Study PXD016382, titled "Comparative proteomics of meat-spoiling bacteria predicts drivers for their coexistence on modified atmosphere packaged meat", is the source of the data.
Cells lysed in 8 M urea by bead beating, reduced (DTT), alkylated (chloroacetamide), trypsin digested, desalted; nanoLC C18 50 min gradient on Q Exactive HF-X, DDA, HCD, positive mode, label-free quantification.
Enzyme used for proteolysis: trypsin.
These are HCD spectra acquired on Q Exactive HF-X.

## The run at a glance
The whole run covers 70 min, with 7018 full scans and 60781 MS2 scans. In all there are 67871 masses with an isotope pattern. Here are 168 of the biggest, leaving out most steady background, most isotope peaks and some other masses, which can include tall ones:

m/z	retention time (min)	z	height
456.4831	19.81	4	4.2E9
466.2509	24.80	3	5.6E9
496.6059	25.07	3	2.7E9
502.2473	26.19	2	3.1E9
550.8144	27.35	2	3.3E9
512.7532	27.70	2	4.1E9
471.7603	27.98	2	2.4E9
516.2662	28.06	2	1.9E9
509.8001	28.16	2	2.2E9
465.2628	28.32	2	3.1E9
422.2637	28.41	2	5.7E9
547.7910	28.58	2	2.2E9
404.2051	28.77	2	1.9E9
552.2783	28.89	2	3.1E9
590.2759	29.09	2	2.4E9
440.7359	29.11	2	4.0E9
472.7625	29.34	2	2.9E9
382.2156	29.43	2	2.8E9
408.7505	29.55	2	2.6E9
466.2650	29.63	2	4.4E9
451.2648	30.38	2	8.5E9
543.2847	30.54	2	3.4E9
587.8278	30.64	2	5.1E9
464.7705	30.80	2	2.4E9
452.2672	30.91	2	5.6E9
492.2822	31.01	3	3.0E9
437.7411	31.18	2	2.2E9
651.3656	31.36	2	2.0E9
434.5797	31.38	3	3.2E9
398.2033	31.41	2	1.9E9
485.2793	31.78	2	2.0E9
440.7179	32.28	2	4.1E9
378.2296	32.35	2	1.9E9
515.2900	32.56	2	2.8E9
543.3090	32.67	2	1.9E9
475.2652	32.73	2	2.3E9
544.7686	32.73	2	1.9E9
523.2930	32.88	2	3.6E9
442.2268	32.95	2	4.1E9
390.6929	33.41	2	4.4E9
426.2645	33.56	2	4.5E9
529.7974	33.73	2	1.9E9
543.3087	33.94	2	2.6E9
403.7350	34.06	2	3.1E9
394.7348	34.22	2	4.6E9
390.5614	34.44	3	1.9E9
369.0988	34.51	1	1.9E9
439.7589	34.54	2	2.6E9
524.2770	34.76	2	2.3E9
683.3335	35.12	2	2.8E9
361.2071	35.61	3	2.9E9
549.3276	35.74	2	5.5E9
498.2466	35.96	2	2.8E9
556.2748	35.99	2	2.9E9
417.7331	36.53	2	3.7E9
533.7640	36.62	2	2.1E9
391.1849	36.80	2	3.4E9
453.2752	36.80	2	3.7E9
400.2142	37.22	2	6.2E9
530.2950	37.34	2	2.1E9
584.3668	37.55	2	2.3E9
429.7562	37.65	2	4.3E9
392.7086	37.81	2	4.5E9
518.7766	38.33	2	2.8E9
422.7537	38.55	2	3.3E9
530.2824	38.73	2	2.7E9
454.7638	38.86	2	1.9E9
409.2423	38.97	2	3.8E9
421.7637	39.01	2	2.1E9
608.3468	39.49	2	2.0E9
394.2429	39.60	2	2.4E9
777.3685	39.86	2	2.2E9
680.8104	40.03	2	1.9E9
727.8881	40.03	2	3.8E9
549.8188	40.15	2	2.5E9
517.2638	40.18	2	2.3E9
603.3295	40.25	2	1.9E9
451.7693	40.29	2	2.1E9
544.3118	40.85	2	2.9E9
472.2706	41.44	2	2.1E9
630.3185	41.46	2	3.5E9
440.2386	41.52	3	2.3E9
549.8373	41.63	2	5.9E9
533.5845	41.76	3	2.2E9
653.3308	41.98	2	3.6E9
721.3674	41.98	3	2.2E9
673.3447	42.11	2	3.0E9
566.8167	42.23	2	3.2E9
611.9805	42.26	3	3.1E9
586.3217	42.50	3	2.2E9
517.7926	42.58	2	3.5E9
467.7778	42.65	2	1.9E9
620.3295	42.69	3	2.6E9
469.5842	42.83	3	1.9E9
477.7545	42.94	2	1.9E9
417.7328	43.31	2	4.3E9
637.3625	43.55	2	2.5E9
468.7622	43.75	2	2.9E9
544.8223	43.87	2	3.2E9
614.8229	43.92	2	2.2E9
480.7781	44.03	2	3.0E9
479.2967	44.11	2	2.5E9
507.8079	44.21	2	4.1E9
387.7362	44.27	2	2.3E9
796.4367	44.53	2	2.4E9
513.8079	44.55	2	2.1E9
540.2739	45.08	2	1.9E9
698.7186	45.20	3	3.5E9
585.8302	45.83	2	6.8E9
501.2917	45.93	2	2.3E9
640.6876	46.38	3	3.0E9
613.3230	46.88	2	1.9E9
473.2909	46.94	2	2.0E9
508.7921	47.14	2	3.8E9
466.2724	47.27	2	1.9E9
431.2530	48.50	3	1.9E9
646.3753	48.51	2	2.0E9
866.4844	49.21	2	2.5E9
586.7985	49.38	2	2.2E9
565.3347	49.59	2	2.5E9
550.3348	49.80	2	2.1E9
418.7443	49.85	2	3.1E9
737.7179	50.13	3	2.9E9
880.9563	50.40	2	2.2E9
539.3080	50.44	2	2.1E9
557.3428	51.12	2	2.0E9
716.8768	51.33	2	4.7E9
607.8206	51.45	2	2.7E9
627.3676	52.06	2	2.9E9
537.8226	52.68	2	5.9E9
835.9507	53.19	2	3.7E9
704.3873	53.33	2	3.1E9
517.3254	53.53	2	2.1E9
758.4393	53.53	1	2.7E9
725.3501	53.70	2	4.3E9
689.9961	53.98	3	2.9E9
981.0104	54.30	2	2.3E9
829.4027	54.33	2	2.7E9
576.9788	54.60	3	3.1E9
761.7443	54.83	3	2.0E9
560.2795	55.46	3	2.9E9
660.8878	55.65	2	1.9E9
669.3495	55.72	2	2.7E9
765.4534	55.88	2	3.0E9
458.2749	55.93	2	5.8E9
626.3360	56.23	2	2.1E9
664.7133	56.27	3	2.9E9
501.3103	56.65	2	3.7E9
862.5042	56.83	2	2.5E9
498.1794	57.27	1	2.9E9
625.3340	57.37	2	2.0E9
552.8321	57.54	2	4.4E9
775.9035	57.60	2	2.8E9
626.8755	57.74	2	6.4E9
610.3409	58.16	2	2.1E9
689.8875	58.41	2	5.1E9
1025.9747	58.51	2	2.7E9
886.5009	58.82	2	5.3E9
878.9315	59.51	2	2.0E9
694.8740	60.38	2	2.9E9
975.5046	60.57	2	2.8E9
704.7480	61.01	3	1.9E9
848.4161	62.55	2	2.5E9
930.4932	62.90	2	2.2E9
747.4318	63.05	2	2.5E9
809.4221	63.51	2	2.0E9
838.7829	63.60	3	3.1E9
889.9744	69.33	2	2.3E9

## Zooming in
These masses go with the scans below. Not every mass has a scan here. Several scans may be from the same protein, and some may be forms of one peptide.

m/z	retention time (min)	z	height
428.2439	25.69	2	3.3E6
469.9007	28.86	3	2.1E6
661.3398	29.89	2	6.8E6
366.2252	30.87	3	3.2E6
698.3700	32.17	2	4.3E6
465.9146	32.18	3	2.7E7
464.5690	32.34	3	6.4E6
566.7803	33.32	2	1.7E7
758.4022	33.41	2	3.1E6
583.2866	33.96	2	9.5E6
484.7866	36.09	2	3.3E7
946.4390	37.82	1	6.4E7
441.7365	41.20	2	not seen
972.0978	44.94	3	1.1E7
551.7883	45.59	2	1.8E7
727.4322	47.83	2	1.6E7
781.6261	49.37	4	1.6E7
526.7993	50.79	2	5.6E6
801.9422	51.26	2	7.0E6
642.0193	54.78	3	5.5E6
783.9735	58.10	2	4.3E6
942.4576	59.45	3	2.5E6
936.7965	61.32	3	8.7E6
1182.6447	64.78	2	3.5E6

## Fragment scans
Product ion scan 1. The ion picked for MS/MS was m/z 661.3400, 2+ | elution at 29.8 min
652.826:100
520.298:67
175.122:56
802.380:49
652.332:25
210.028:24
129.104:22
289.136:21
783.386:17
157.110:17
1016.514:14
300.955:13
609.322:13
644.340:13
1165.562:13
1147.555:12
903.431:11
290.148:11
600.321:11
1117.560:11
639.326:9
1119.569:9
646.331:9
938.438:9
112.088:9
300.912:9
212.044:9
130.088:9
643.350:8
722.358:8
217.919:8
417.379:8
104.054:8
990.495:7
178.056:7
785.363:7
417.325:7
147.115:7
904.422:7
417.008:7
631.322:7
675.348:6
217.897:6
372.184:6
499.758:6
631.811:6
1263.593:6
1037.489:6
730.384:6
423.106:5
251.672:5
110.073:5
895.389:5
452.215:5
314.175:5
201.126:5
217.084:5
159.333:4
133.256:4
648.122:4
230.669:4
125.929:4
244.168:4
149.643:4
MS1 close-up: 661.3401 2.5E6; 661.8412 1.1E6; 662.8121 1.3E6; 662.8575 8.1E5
Peak labels: y1 at 175.12; y4 at 520.30; y6 at 722.36; y8 at 938.44; y10 at 1165.56; b5 at 600.32; b7 at 802.38; b8 at 903.43; b8++ at 452.22; b9 at 1016.51; b10 at 1147.56; y1-H2O at 157.11; y2-NH3 at 289.14; b7-NH3 at 785.36; b9-H2O++ at 499.76; precursor-H2O++ at 652.33; precursor-NH3++ at 652.83; int. SE at 217.08; immonium M at 104.05; immonium R-NH3 at 112.09
Rank 1: RQVSESDTIMR
Assignment confidence: very high
Source protein: Glycosyltransferase family 4 protein (KII88_01755, A0AB35FXD4)

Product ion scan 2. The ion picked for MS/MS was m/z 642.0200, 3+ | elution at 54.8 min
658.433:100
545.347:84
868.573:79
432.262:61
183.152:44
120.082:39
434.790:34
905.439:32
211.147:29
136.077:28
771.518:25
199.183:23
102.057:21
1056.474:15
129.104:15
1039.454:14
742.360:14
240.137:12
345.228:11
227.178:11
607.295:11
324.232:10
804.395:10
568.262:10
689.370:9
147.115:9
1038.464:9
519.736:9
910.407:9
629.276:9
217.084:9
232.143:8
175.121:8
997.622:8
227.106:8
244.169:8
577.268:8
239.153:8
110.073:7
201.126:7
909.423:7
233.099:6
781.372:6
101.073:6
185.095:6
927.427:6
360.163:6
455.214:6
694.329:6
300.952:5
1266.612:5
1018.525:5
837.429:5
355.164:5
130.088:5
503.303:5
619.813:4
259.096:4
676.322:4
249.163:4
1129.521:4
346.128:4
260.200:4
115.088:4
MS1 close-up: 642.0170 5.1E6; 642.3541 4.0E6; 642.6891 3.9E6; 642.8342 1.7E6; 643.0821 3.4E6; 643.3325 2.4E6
Peak labels: y1 at 175.12; y2 at 232.14; y3 at 345.23; y4 at 432.26; y5 at 545.35; y6 at 658.43; y7 at 771.52; y8 at 868.57; y8++ at 434.79; y9 at 997.62; b8 at 927.43; b9 at 1056.47; b10++ at 577.27; b11 at 1266.61; b2-H2O at 239.15; b2-NH3 at 240.14; b5-NH3 at 607.30; b6-NH3 at 694.33; b8-H2O at 909.42; b8-NH3 at 910.41; b8-H2O++ at 455.21; b9-H2O at 1038.46; b9-NH3 at 1039.45; b9-H2O++ at 519.74; b10-H2O++ at 568.26; a1 at 101.07; int. PI-CO at 183.15; int. II-CO at 199.18; int. LS at 201.13; int. PI at 211.15; int. SE at 217.08; int. EP at 227.11; int. II at 227.18; int. EE at 259.10; int. PII at 324.23; int. SEE at 346.13; immonium E at 102.06; immonium F at 120.08; immonium Y at 136.08
Rank 1: QKYGFSSEEPIILSLGR
Assignment confidence: very high
Source protein: Glycosyltransferase family 4 protein (KII88_01755, A0AB35FXD4)

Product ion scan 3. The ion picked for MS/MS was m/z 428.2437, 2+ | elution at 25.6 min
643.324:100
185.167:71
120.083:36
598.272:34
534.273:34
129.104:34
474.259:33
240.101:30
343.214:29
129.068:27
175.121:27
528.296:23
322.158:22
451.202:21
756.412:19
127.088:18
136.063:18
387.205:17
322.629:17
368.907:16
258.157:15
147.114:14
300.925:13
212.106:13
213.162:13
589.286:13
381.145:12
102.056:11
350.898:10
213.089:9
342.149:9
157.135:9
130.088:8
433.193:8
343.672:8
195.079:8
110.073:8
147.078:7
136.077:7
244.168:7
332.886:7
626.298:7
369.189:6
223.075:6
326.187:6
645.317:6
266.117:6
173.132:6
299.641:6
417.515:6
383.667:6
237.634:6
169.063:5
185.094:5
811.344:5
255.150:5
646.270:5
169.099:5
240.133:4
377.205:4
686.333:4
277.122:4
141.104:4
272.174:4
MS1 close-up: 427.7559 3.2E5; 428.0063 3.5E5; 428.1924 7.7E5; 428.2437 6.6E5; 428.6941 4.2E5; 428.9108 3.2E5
Peak labels: y1 at 175.12; y3 at 343.21; y7 at 643.32; y8 at 756.41; b2 at 213.16; y3-NH3 at 326.19; y7-NH3 at 626.30; a2 at 185.17
Rank 1: VIAGDGPAR
Assignment confidence: high
Source protein: Glycosyltransferase family 4 protein (KII88_01755, A0AB35FXD4)

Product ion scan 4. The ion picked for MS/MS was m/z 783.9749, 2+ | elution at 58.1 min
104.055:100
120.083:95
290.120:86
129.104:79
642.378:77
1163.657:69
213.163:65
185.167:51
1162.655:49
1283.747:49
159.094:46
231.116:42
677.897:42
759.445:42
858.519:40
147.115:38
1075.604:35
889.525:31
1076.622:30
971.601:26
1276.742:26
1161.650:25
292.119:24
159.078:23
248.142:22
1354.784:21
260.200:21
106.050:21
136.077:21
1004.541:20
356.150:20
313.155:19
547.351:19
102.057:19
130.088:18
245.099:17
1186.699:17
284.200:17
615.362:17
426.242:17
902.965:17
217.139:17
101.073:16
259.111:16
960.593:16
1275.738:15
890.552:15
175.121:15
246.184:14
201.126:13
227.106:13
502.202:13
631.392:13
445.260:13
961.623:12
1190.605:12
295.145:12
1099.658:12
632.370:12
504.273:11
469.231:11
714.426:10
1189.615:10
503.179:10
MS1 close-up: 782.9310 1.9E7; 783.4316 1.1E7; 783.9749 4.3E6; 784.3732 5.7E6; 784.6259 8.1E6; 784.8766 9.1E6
Peak labels: y1 at 175.12; y6 at 759.45; y7 at 858.52; y8 at 971.60; y9 at 1099.66; y10 at 1186.70; y11 at 1283.75; y11++ at 642.38; y12 at 1354.78; y12++ at 677.90; b2 at 213.16; b3 at 284.20; a2 at 185.17; int. PSQ-H2O at 295.15; int. PSQ at 313.16; int. PSQL at 426.24; immonium Q at 101.07; immonium E at 102.06
Rank 1: VIAPSQLVQETLIR
Assignment confidence: low
Other possibilities: VIAPSQLVQETLLR - low
These differ only by I and L, which have the same mass.
Source protein: Glycosyltransferase family 4 protein (KII88_01755, A0AB35FXD4)

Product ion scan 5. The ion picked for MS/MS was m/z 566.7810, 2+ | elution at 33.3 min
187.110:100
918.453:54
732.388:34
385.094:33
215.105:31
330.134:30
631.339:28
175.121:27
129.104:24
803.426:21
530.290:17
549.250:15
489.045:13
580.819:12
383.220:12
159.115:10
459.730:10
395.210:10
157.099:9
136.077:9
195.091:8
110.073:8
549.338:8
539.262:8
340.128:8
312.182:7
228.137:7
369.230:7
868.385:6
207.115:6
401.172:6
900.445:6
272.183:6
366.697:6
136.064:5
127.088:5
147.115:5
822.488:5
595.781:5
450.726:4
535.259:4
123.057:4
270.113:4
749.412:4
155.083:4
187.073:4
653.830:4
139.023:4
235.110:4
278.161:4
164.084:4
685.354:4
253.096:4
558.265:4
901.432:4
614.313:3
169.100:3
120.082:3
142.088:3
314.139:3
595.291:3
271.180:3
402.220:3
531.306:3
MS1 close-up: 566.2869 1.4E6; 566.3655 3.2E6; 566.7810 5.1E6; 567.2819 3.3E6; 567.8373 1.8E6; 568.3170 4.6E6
Peak labels: y1 at 175.12; y2 at 312.18; y3 at 383.22; y4 at 530.29; y5 at 631.34; y6 at 732.39; y6++ at 366.70; y7 at 803.43; y7++ at 402.22; y8 at 918.45; y8++ at 459.73; b2 at 215.11; b3 at 330.13; b4 at 401.17; y5-NH3 at 614.31; y8-H2O at 900.45; y8-NH3 at 901.43; y8-H2O++ at 450.73; a2 at 187.11; precursor-NH3++ at 558.27; int. DA at 187.07; immonium H at 110.07; immonium F at 120.08
Rank 1: DVDATTFAHR
Assignment confidence: very high
Source protein: Glycosyltransferase family 4 protein (KII88_01755, A0AB35FXD4)

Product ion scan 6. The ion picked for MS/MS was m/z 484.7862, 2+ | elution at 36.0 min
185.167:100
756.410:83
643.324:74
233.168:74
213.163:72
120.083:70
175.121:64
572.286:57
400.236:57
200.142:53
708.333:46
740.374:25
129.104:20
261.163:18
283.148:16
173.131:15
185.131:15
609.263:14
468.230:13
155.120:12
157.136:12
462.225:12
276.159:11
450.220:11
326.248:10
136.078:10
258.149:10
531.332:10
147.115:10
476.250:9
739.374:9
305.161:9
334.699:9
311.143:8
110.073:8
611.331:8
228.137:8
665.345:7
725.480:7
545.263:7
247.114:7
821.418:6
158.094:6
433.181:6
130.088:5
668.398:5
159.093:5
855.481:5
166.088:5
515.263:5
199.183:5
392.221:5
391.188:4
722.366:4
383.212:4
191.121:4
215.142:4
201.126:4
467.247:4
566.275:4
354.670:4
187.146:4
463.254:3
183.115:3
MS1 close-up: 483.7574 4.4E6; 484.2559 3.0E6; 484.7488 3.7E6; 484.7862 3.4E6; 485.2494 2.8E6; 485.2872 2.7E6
Relative to scan 3, this peptide measures about 113.09 Da heavier. Shared peaks include scan 3's y1, y7 and y8. Shifted by that mass: that scan's b2 to 326.25 (b3 here).
Peak labels: y1 at 175.12; y4 at 400.24; y5 at 515.26; y6 at 572.29; y7 at 643.32; y8 at 756.41; y9 at 855.48; b2 at 213.16; b3 at 326.25; y1-NH3 at 158.09; y4-NH3 at 383.21; a2 at 185.17; int. IA-CO at 157.14; int. IA at 185.13
Rank 1: LVIAGDGPAR
Assignment confidence: very high
Source protein: Glycosyltransferase family 4 protein (KII88_01755, A0AB35FXD4)
Another precursor seems to contribute: FIVM(ox)ADEK (2+, m/z 484.75): y1 at 147.12; b2 at 261.16; y2 at 276.16; y3 at 391.19; y4 at 462.23; y5 at 609.26; y6 at 708.33; y7 at 821.42

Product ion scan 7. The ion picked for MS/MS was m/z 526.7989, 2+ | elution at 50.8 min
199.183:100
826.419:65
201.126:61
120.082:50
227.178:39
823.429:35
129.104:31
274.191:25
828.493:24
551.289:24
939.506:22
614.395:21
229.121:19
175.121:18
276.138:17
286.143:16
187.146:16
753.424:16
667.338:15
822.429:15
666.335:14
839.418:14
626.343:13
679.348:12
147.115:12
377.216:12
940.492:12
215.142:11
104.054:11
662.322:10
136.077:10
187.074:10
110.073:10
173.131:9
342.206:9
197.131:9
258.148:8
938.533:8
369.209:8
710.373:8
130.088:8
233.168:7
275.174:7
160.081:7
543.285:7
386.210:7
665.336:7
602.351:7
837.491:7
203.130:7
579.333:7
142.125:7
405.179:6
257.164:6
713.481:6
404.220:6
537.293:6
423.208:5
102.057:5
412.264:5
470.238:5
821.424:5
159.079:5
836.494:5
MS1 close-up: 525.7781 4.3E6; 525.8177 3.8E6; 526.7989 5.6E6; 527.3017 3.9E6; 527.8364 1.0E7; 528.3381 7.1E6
Peak labels: y1 at 147.12; y2 at 275.17; y3 at 404.22; y4 at 551.29; y5 at 679.35; y6 at 826.42; y7 at 939.51; b2 at 227.18; y1-H2O at 129.10; y1-NH3 at 130.09; y2-H2O at 257.16; y2-NH3 at 258.15; y3-H2O at 386.21; y5-NH3 at 662.32; a2 at 199.18; int. QFE at 405.18; int. FQF at 423.21; immonium E at 102.06; immonium F at 120.08
Rank 1: ILFQFEQK
Assignment confidence: very high
Source protein: Ribosomal protein S18-alanine N-acetyltransferase (rimI, A0AB35G2B1)

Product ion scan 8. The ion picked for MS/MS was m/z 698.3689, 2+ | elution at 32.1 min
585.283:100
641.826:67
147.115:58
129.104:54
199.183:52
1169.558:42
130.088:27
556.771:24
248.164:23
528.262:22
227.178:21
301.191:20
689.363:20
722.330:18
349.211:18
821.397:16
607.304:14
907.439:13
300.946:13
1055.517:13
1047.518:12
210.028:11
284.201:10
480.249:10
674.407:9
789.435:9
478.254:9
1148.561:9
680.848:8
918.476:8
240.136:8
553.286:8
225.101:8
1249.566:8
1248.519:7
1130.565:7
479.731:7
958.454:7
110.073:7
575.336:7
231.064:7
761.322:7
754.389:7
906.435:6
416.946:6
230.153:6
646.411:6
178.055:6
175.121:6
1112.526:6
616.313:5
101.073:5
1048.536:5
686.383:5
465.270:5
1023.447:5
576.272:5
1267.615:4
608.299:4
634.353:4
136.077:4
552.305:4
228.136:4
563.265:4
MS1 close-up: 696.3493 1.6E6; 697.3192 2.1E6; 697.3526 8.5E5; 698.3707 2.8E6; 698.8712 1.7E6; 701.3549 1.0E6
Peak labels: y1 at 147.12; y2 at 248.16; y3 at 349.21; y4 at 478.25; y5 at 607.30; y6 at 722.33; y7 at 821.40; y8 at 958.45; y8++ at 479.73; y9 at 1055.52; y9++ at 528.26; y10 at 1112.53; y10++ at 556.77; y11 at 1169.56; y11++ at 585.28; y12++ at 641.83; b2 at 227.18; b3 at 284.20; b6 at 575.34; b7 at 674.41; b8 at 789.44; b9 at 918.48; b10 at 1047.52; b11 at 1148.56; y1-H2O at 129.10; y1-NH3 at 130.09; y2-H2O at 230.15; y11-H2O++ at 576.27; b11-H2O at 1130.57; b12-H2O++ at 616.31; a2 at 199.18; a7 at 646.41; precursor-H2O++ at 689.36; int. LGG at 228.14; immonium H at 110.07
Rank 1: ILGGPHVDEETTK
Assignment confidence: very high
Source protein: Uncharacterized protein (KII88_00085, A0AB35FX47)

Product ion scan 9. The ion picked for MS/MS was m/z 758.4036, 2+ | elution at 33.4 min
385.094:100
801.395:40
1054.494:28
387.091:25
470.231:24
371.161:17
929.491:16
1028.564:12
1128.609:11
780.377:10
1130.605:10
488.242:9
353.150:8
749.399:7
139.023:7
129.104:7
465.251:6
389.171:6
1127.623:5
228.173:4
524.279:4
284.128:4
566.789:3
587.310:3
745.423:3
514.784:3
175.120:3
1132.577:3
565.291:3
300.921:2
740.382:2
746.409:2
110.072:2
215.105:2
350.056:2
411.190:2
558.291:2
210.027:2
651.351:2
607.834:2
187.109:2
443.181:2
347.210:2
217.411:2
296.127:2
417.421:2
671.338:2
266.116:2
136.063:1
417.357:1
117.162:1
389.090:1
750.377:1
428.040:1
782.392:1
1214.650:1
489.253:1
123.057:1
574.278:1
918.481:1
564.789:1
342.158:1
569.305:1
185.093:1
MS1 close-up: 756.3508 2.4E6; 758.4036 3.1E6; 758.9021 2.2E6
Peak labels: -
Rank 1: not identified

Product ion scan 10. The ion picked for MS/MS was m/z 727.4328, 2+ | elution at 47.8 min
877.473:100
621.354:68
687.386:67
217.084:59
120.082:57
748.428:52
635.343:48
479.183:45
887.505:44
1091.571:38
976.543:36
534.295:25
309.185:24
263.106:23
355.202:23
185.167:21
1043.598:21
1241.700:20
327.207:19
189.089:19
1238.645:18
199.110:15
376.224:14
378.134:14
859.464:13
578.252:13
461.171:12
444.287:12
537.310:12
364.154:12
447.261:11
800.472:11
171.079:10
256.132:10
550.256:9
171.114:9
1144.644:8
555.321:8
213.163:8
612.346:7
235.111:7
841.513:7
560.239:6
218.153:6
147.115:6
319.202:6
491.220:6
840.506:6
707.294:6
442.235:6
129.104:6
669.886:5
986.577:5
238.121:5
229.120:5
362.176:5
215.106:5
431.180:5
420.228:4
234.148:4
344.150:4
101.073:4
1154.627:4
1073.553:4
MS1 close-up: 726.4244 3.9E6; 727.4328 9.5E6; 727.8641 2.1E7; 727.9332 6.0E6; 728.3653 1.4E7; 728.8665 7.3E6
Peak labels: y7 at 687.39; y8 at 800.47; y9 at 887.51; y10 at 986.58; y11 at 1043.60; y12 at 1144.64; y13 at 1241.70; y13++ at 621.35; b2 at 213.16; y13-H2O++ at 612.35; a2 at 185.17; int. PTG-H2O at 238.12; int. PTG at 256.13; int. PTGV at 355.20; int. PTGVS at 442.24; int. PTGVSL at 555.32
Rank 1: VIPTGVSLPSTGVAR
Assignment confidence: very high
Source protein: Glycosyltransferase family 4 protein (KII88_01755, A0AB35FXD4)
Another precursor seems to contribute: TDFDVELTSAGTAK (2+, m/z 727.86): y1 at 147.12; b2 at 217.08; y2 at 218.15; y3 at 319.20; b3 at 364.15; y4 at 376.22; y5 at 447.26; b4 at 479.18; y6 at 534.30; b5 at 578.25; y7 at 635.34; b6 at 707.29; y8 at 748.43; y9 at 877.47; y10 at 976.54; y11 at 1091.57; y12 at 1238.65

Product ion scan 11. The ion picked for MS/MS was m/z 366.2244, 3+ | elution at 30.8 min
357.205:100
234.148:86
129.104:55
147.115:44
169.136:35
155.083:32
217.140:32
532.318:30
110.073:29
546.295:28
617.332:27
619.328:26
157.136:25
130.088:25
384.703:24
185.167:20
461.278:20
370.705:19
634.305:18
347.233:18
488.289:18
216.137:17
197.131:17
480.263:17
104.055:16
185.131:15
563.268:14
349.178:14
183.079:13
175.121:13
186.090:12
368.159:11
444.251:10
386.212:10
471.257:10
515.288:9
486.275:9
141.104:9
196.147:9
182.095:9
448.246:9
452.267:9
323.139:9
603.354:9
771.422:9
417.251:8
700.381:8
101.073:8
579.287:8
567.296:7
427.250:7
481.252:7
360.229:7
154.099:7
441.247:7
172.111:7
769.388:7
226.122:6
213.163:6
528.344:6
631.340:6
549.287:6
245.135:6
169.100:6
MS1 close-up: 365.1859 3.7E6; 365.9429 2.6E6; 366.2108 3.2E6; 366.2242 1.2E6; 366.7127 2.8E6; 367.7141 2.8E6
Peak labels: y1 at 147.12; y7 at 700.38; y8 at 771.42; y8++ at 386.21; b2 at 213.16; y1-H2O at 129.10; y1-NH3 at 130.09; a2 at 185.17
Rank 1: LVIAGDGPARK
Assignment confidence: low
Source protein: Glycosyltransferase family 4 protein (KII88_01755, A0AB35FXD4), if the peptide is right

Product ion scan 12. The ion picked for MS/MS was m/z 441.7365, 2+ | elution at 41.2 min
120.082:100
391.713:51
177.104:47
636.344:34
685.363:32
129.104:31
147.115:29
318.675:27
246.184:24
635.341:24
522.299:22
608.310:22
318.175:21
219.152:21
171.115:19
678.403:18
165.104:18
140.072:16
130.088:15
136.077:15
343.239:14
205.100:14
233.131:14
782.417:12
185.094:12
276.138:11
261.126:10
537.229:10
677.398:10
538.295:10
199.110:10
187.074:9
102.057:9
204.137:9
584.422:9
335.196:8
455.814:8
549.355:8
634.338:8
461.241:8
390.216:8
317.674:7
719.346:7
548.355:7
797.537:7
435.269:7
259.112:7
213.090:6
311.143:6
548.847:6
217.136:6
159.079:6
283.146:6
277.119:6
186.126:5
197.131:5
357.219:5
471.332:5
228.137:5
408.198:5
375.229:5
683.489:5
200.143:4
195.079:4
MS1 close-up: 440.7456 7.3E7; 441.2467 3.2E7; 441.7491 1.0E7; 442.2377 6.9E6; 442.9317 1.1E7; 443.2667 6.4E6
Peak labels: -
Rank 1: unidentified

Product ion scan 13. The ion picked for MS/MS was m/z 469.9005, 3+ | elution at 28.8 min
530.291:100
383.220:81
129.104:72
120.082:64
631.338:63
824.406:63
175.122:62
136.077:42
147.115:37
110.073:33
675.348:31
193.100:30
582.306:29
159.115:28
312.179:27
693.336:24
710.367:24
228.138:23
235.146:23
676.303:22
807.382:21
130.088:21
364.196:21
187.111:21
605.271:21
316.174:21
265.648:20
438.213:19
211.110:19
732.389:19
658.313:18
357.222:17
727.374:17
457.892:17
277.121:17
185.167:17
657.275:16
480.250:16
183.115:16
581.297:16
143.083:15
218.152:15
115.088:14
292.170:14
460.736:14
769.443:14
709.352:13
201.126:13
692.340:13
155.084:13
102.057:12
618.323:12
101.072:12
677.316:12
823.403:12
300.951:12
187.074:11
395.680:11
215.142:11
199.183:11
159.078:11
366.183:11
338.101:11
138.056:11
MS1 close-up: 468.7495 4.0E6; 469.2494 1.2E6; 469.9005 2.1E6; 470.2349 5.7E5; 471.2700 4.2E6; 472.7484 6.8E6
Relative to scan 5, the neutral mass is about 275.13 Da heavier. Recurring here: that scan's y1, y2, y3, y4, y5 and y6. Moved by the same mass: that scan's b3 to 605.27 (b5 here), b4 to 676.30 (b6 here).
Peak labels: y1 at 175.12; y2 at 312.18; y3 at 383.22; y4 at 530.29; y4++ at 265.65; y5 at 631.34; y5++ at 316.17; y6 at 732.39; b5 at 605.27; b6 at 676.30; immonium H at 110.07; immonium F at 120.08
Rank 1: M(ox)KDVDATTFAHR
Assignment confidence: very high
Source protein: Glycosyltransferase family 4 protein (KII88_01755, A0AB35FXD4)

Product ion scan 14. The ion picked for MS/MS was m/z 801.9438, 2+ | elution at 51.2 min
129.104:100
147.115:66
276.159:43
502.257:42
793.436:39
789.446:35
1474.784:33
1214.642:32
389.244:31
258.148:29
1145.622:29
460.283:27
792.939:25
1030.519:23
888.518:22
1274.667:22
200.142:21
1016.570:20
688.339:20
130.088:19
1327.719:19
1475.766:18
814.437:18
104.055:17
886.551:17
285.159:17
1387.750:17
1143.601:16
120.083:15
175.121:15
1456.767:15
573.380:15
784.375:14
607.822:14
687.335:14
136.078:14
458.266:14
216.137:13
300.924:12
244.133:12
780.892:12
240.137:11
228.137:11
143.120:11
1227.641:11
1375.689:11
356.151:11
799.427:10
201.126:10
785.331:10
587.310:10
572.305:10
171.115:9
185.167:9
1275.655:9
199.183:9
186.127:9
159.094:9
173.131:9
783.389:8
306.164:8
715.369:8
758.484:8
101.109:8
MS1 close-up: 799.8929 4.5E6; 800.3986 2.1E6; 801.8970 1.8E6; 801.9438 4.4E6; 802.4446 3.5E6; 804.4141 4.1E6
Peak labels: y1 at 147.12; y2 at 276.16; y3 at 389.24; y4 at 460.28; y7 at 789.45; y8 at 888.52; y9 at 1016.57; y10 at 1145.62; y11 at 1274.67; y12 at 1387.75; y13 at 1474.78; b2 at 216.14; b4 at 458.27; b5 at 587.31; b6 at 715.37; b7 at 814.44; b9 at 1030.52; b10 at 1143.60; b10++ at 572.31; b11 at 1214.64; b11++ at 607.82; b12 at 1327.72; b13 at 1456.77; y1-H2O at 129.10; y1-NH3 at 130.09; y2-H2O at 258.15; a1 at 101.11; precursor-H2O++ at 792.94; precursor-NH3++ at 793.44; int. SL-CO at 173.13; int. QV-CO at 200.14; int. SL at 201.13; int. QV at 228.14
Rank 1: KSLEEQVSELALEK
Assignment confidence: very high
Source protein: Glycosyltransferase family 4 protein (KII88_01755, A0AB35FXD4)

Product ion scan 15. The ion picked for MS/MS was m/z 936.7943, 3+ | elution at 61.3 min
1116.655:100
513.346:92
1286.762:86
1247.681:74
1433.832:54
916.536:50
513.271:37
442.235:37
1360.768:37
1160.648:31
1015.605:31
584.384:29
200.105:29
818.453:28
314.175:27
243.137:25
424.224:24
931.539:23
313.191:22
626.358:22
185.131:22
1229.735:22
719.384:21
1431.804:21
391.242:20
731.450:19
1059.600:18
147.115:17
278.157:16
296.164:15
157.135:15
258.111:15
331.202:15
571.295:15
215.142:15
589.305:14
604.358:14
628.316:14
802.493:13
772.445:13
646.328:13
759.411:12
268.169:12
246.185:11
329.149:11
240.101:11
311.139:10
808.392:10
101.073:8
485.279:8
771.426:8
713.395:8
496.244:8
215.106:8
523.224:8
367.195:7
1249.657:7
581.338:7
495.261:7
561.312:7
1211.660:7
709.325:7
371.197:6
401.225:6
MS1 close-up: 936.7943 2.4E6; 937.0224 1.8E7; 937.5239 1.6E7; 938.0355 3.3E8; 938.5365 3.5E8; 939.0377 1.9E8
Peak labels: y1 at 147.12; y6 at 709.33; y7 at 808.39; b2 at 215.11; b3 at 314.18; b6 at 646.33; y3-H2O at 331.20; b3-H2O at 296.16; b6-H2O at 628.32
Rank 1: DVVFANHPGTPLPYFDMVVMNDTTK
Assignment confidence: high
Source protein: Uncharacterized protein (KII88_00085, A0AB35FX47)
Another precursor seems to contribute: ALEQALSTQIVDNVLMK (2+, m/z 937.02): b2 at 185.13; y2 at 278.16; y3 at 391.24; b4 at 442.24; b5 at 513.27; y5 at 604.36; b6 at 626.36; b7 at 713.40; y6 at 719.38; y7 at 818.45; y8 at 931.54; y9 at 1059.60; y10 at 1160.65; y11 at 1247.68; y12 at 1360.77; y13 at 1431.80

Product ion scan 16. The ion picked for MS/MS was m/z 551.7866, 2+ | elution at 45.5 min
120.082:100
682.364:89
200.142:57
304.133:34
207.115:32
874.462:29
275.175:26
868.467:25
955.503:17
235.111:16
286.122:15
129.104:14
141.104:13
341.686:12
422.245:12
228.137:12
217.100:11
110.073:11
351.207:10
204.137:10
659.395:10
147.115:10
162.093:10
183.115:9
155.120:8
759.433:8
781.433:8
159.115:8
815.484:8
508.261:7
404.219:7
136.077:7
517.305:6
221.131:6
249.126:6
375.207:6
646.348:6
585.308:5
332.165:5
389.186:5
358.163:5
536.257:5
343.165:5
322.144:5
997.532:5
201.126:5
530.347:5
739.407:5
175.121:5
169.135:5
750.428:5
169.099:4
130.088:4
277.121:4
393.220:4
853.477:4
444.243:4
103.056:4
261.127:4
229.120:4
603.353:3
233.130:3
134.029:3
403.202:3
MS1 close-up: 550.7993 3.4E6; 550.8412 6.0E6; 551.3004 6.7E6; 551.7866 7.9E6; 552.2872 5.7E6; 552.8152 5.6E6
Peak labels: y1 at 147.12; y3 at 351.21; y4 at 422.25; y5 at 585.31; y6 at 682.36; y6++ at 341.69; y7 at 781.43; y8 at 868.47; y9 at 955.50; b2 at 235.11; b3 at 322.14; y1-H2O at 129.10; y1-NH3 at 130.09; b2-H2O at 217.10; b3-H2O at 304.13; b4-H2O at 403.20; a2 at 207.12; int. PY-CO at 233.13; int. PY at 261.13; int. PYA at 332.17; int. PYAG at 389.19; int. PYAGF at 536.26; immonium F at 120.08; immonium Y at 136.08
Rank 1: FSSVPYAGFK
Assignment confidence: high
Source protein: Glycosyltransferase family 4 protein (KII88_01755, A0AB35FXD4)
Another precursor seems to contribute: NIDLELEAGK (2+, m/z 551.30): y2 at 204.14; b2 at 228.14; y3 at 275.18; b3 at 343.17; y4 at 404.22; y5 at 517.31; y6 at 646.35; y7 at 759.43; y8 at 874.46

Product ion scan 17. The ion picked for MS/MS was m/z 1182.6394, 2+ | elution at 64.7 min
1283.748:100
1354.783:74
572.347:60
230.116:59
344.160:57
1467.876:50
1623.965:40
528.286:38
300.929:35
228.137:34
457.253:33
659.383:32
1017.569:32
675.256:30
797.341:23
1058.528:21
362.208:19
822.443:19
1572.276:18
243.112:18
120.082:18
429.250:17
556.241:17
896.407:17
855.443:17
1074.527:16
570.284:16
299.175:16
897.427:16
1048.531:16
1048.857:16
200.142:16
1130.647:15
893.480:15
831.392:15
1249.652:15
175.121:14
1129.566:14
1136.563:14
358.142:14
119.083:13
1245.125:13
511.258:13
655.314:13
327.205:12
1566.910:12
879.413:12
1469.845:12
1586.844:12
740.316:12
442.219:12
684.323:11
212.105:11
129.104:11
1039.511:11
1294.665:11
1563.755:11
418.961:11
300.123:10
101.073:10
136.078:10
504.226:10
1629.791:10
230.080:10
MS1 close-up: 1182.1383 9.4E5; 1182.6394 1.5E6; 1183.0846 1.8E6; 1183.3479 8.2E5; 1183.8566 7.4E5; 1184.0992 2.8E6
Peak labels: y1 at 175.12; y11 at 1283.75; y12 at 1354.78; y13 at 1467.88; y15 at 1623.97; b7 at 740.32; b8 at 797.34; b9 at 896.41; b16-H2O at 1586.84; immonium Q at 101.07; immonium Y at 136.08
Rank 1: AYMSGMVGVIAPSQLVQETLIR selected as M+1
Assignment confidence: low
Other possibilities: AYMSGMVGVIAPSQLVQETLLR selected as M+1 - low
These differ only by I and L, which have the same mass.
Source protein: Glycosyltransferase family 4 protein (KII88_01755, A0AB35FXD4)

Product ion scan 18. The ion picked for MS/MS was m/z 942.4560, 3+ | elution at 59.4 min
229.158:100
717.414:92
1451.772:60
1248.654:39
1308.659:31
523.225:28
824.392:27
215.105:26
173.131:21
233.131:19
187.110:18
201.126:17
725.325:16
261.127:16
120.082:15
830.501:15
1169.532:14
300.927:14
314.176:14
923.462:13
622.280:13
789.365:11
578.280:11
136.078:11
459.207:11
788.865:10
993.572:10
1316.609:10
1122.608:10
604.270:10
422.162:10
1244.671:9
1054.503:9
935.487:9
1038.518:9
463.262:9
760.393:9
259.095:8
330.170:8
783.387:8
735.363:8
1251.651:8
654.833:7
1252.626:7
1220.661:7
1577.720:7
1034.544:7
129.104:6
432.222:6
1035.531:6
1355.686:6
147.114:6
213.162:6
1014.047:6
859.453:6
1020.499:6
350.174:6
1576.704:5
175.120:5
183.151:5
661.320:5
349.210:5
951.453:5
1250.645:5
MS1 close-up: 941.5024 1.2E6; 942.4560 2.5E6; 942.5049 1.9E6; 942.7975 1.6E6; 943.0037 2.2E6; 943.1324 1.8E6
Peak labels: y1 at 147.11; y3 at 349.21; y5 at 578.28; y6 at 725.33; y7 at 824.39; y8 at 923.46; y9 at 1054.50; y10 at 1169.53; y11 at 1316.61; y13 at 1576.70; y13++ at 788.87; b2 at 215.11; b3 at 314.18; b7 at 783.39; b10 at 1038.52; b12 at 1248.65; b17++ at 951.45; y1-H2O at 129.10; y6-CH4SO at 661.32; y7-CH4SO at 760.39; b10-H2O at 1020.50; a2 at 187.11; a12 at 1220.66; int. PYFD at 523.23; immonium F at 120.08; immonium Y at 136.08; y13++ isotope at 789.37; y13 isotope at 1577.72
Rank 1: DVVFANHPGTPLPYFDMVVM(ox)NDTTK selected as M+1
Assignment confidence: very high
Source protein: Uncharacterized protein (KII88_00085, A0AB35FX47)

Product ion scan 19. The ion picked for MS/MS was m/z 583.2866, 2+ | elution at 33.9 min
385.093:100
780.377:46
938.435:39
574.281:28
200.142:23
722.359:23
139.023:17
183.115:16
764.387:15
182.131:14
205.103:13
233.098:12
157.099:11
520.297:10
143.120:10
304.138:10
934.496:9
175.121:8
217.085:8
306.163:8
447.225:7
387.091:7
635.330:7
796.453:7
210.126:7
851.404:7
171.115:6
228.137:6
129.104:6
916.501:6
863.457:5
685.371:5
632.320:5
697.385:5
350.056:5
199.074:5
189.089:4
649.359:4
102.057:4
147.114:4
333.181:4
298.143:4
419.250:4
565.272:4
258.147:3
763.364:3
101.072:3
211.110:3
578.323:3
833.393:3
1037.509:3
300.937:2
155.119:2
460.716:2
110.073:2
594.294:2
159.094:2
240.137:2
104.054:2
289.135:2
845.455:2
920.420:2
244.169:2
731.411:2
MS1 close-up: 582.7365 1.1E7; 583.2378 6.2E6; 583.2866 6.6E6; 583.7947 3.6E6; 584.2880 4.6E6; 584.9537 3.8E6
Against scan 1, the neutral mass is about 156.11 Da lighter. Recurring here: that scan's y1, y4, y6 and y8.
Peak labels: y1 at 175.12; y2 at 306.16; y3 at 419.25; y4 at 520.30; y5 at 635.33; y6 at 722.36; y7 at 851.40; y8 at 938.44; y9 at 1037.51; b2 at 228.14; y2-NH3 at 289.14; y7-H2O at 833.39; y8-H2O at 920.42; y8-H2O++ at 460.72; b2-H2O at 210.13; b2-NH3 at 211.11; b3-NH3 at 298.14; a1 at 101.07; a2 at 200.14; precursor-H2O++ at 574.28; immonium E at 102.06; immonium M at 104.05
Rank 1: QVSESDTIMR
Assignment confidence: very high
Source protein: Glycosyltransferase family 4 protein (KII88_01755, A0AB35FXD4)

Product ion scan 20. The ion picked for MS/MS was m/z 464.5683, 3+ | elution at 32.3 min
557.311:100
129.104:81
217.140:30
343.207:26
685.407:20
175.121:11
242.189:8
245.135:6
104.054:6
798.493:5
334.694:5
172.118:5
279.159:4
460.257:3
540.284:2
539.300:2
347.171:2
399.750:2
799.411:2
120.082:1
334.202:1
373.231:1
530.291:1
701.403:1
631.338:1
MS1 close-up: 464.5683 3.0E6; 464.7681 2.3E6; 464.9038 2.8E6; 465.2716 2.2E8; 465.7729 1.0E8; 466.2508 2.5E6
Compared with scan 13, the neutral mass is about 16.00 Da lighter. Shared peaks include that scan's y1, y4 and y5.
Peak labels: y1 at 175.12; y4 at 530.29; y5 at 631.34; a3 at 347.17; immonium M at 104.05; immonium F at 120.08
Rank 1: MKDVDATTFAHR
Assignment confidence: high
Source protein: Glycosyltransferase family 4 protein (KII88_01755, A0AB35FXD4)

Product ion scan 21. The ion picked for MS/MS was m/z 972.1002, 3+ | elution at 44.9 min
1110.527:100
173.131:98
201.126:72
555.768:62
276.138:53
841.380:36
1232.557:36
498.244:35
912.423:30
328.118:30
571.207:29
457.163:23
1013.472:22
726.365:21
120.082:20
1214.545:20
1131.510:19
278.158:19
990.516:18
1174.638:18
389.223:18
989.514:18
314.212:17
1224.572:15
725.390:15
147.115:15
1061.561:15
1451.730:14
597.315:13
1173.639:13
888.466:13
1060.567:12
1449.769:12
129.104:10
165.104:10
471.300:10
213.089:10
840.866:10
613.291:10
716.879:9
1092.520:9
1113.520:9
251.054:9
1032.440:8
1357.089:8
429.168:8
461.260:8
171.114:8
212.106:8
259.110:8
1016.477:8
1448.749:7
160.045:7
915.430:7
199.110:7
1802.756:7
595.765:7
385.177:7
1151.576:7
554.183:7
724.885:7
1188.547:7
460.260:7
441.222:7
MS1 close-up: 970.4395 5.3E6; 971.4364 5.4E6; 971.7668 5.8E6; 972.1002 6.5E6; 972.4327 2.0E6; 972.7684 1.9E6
Peak labels: y1 at 147.12; y2 at 278.16; y3 at 441.22; y4 at 498.24; y5 at 597.32; y7 at 841.38; y8 at 912.42; y9 at 1013.47; y10 at 1110.53; y10++ at 555.77; y11 at 1224.57; y15++ at 840.87; b2 at 201.13; b3 at 314.21; b8 at 915.43; b9 at 1016.48; b10 at 1131.51; b11 at 1232.56; b16 at 1802.76; y1-H2O at 129.10; y10-H2O at 1092.52; b11-H2O at 1214.55; a2 at 173.13; int. TP-CO at 171.11; int. TP at 199.11; int. NP at 212.11; int. PD at 213.09; int. PDD at 328.12; int. PTAD at 385.18; int. DTPD at 429.17; int. PDDE at 457.16; int. PDDEN at 571.21; int. PTADEV at 613.29
Rank 1: TVLADYHDTDTPDDENPTADEVGYMK selected as M+2
Assignment confidence: very high
Source protein: Glycosyltransferase family 4 protein (KII88_01755, A0AB35FXD4)

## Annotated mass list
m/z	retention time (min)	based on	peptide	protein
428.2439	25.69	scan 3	VIAGDGPAR	Glycosyltransferase family 4 protein (A0AB35FXD4)
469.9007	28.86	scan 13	M(ox)KDVDATTFAHR	Glycosyltransferase family 4 protein (A0AB35FXD4)
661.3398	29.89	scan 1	RQVSESDTIMR	Glycosyltransferase family 4 protein (A0AB35FXD4)
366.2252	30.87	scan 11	LVIAGDGPARK (only a guess)	Glycosyltransferase family 4 protein (A0AB35FXD4), if the peptide is right
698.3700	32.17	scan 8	ILGGPHVDEETTK	Uncharacterized protein (A0AB35FX47)
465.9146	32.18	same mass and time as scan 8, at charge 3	ILGGPHVDEETTK	Uncharacterized protein (A0AB35FX47)
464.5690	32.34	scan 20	MKDVDATTFAHR	Glycosyltransferase family 4 protein (A0AB35FXD4)
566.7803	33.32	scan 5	DVDATTFAHR	Glycosyltransferase family 4 protein (A0AB35FXD4)
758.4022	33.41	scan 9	unassigned	-
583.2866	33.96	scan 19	QVSESDTIMR	Glycosyltransferase family 4 protein (A0AB35FXD4)
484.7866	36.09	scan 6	LVIAGDGPAR	Glycosyltransferase family 4 protein (A0AB35FXD4)
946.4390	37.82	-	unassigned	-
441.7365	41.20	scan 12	unassigned	-
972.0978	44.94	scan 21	TVLADYHDTDTPDDENPTADEVGYMK selected as M+2	Glycosyltransferase family 4 protein (A0AB35FXD4)
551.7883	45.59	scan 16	FSSVPYAGFK	Glycosyltransferase family 4 protein (A0AB35FXD4)
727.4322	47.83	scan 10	VIPTGVSLPSTGVAR	Glycosyltransferase family 4 protein (A0AB35FXD4)
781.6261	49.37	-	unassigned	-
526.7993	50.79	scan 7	ILFQFEQK	rimI
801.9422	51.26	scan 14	KSLEEQVSELALEK	Glycosyltransferase family 4 protein (A0AB35FXD4)
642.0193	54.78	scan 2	QKYGFSSEEPIILSLGR	Glycosyltransferase family 4 protein (A0AB35FXD4)
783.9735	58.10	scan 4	VIAPSQLVQETLIR (I or L uncertain)	Glycosyltransferase family 4 protein (A0AB35FXD4)
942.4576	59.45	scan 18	DVVFANHPGTPLPYFDMVVM(ox)NDTTK selected as M+1	Uncharacterized protein (A0AB35FX47)
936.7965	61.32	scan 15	DVVFANHPGTPLPYFDMVVMNDTTK	Uncharacterized protein (A0AB35FX47)
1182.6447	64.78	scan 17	AYMSGMVGVIAPSQLVQETLIR selected as M+1 (I or L uncertain)	Glycosyltransferase family 4 protein (A0AB35FXD4)

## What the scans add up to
- Scans 1, 2, 3, 4, 5, 6, 10, 13, 14, 16, 17, 19, 20 and 21: 13 peptides of Glycosyltransferase family 4 protein (KII88_01755, A0AB35FXD4). These scans cover residues 57-66, 145-166, 175-189, 194-210, 236-259, 342-352, 356-367 and 374-399 of its 409 residues. Scan 11 may belong here too.
- Scans 8, 15 and 18: 2 peptides of Uncharacterized protein (KII88_00085, A0AB35FX47). These scans cover residues 91-103 and 167-191 of its 263 residues.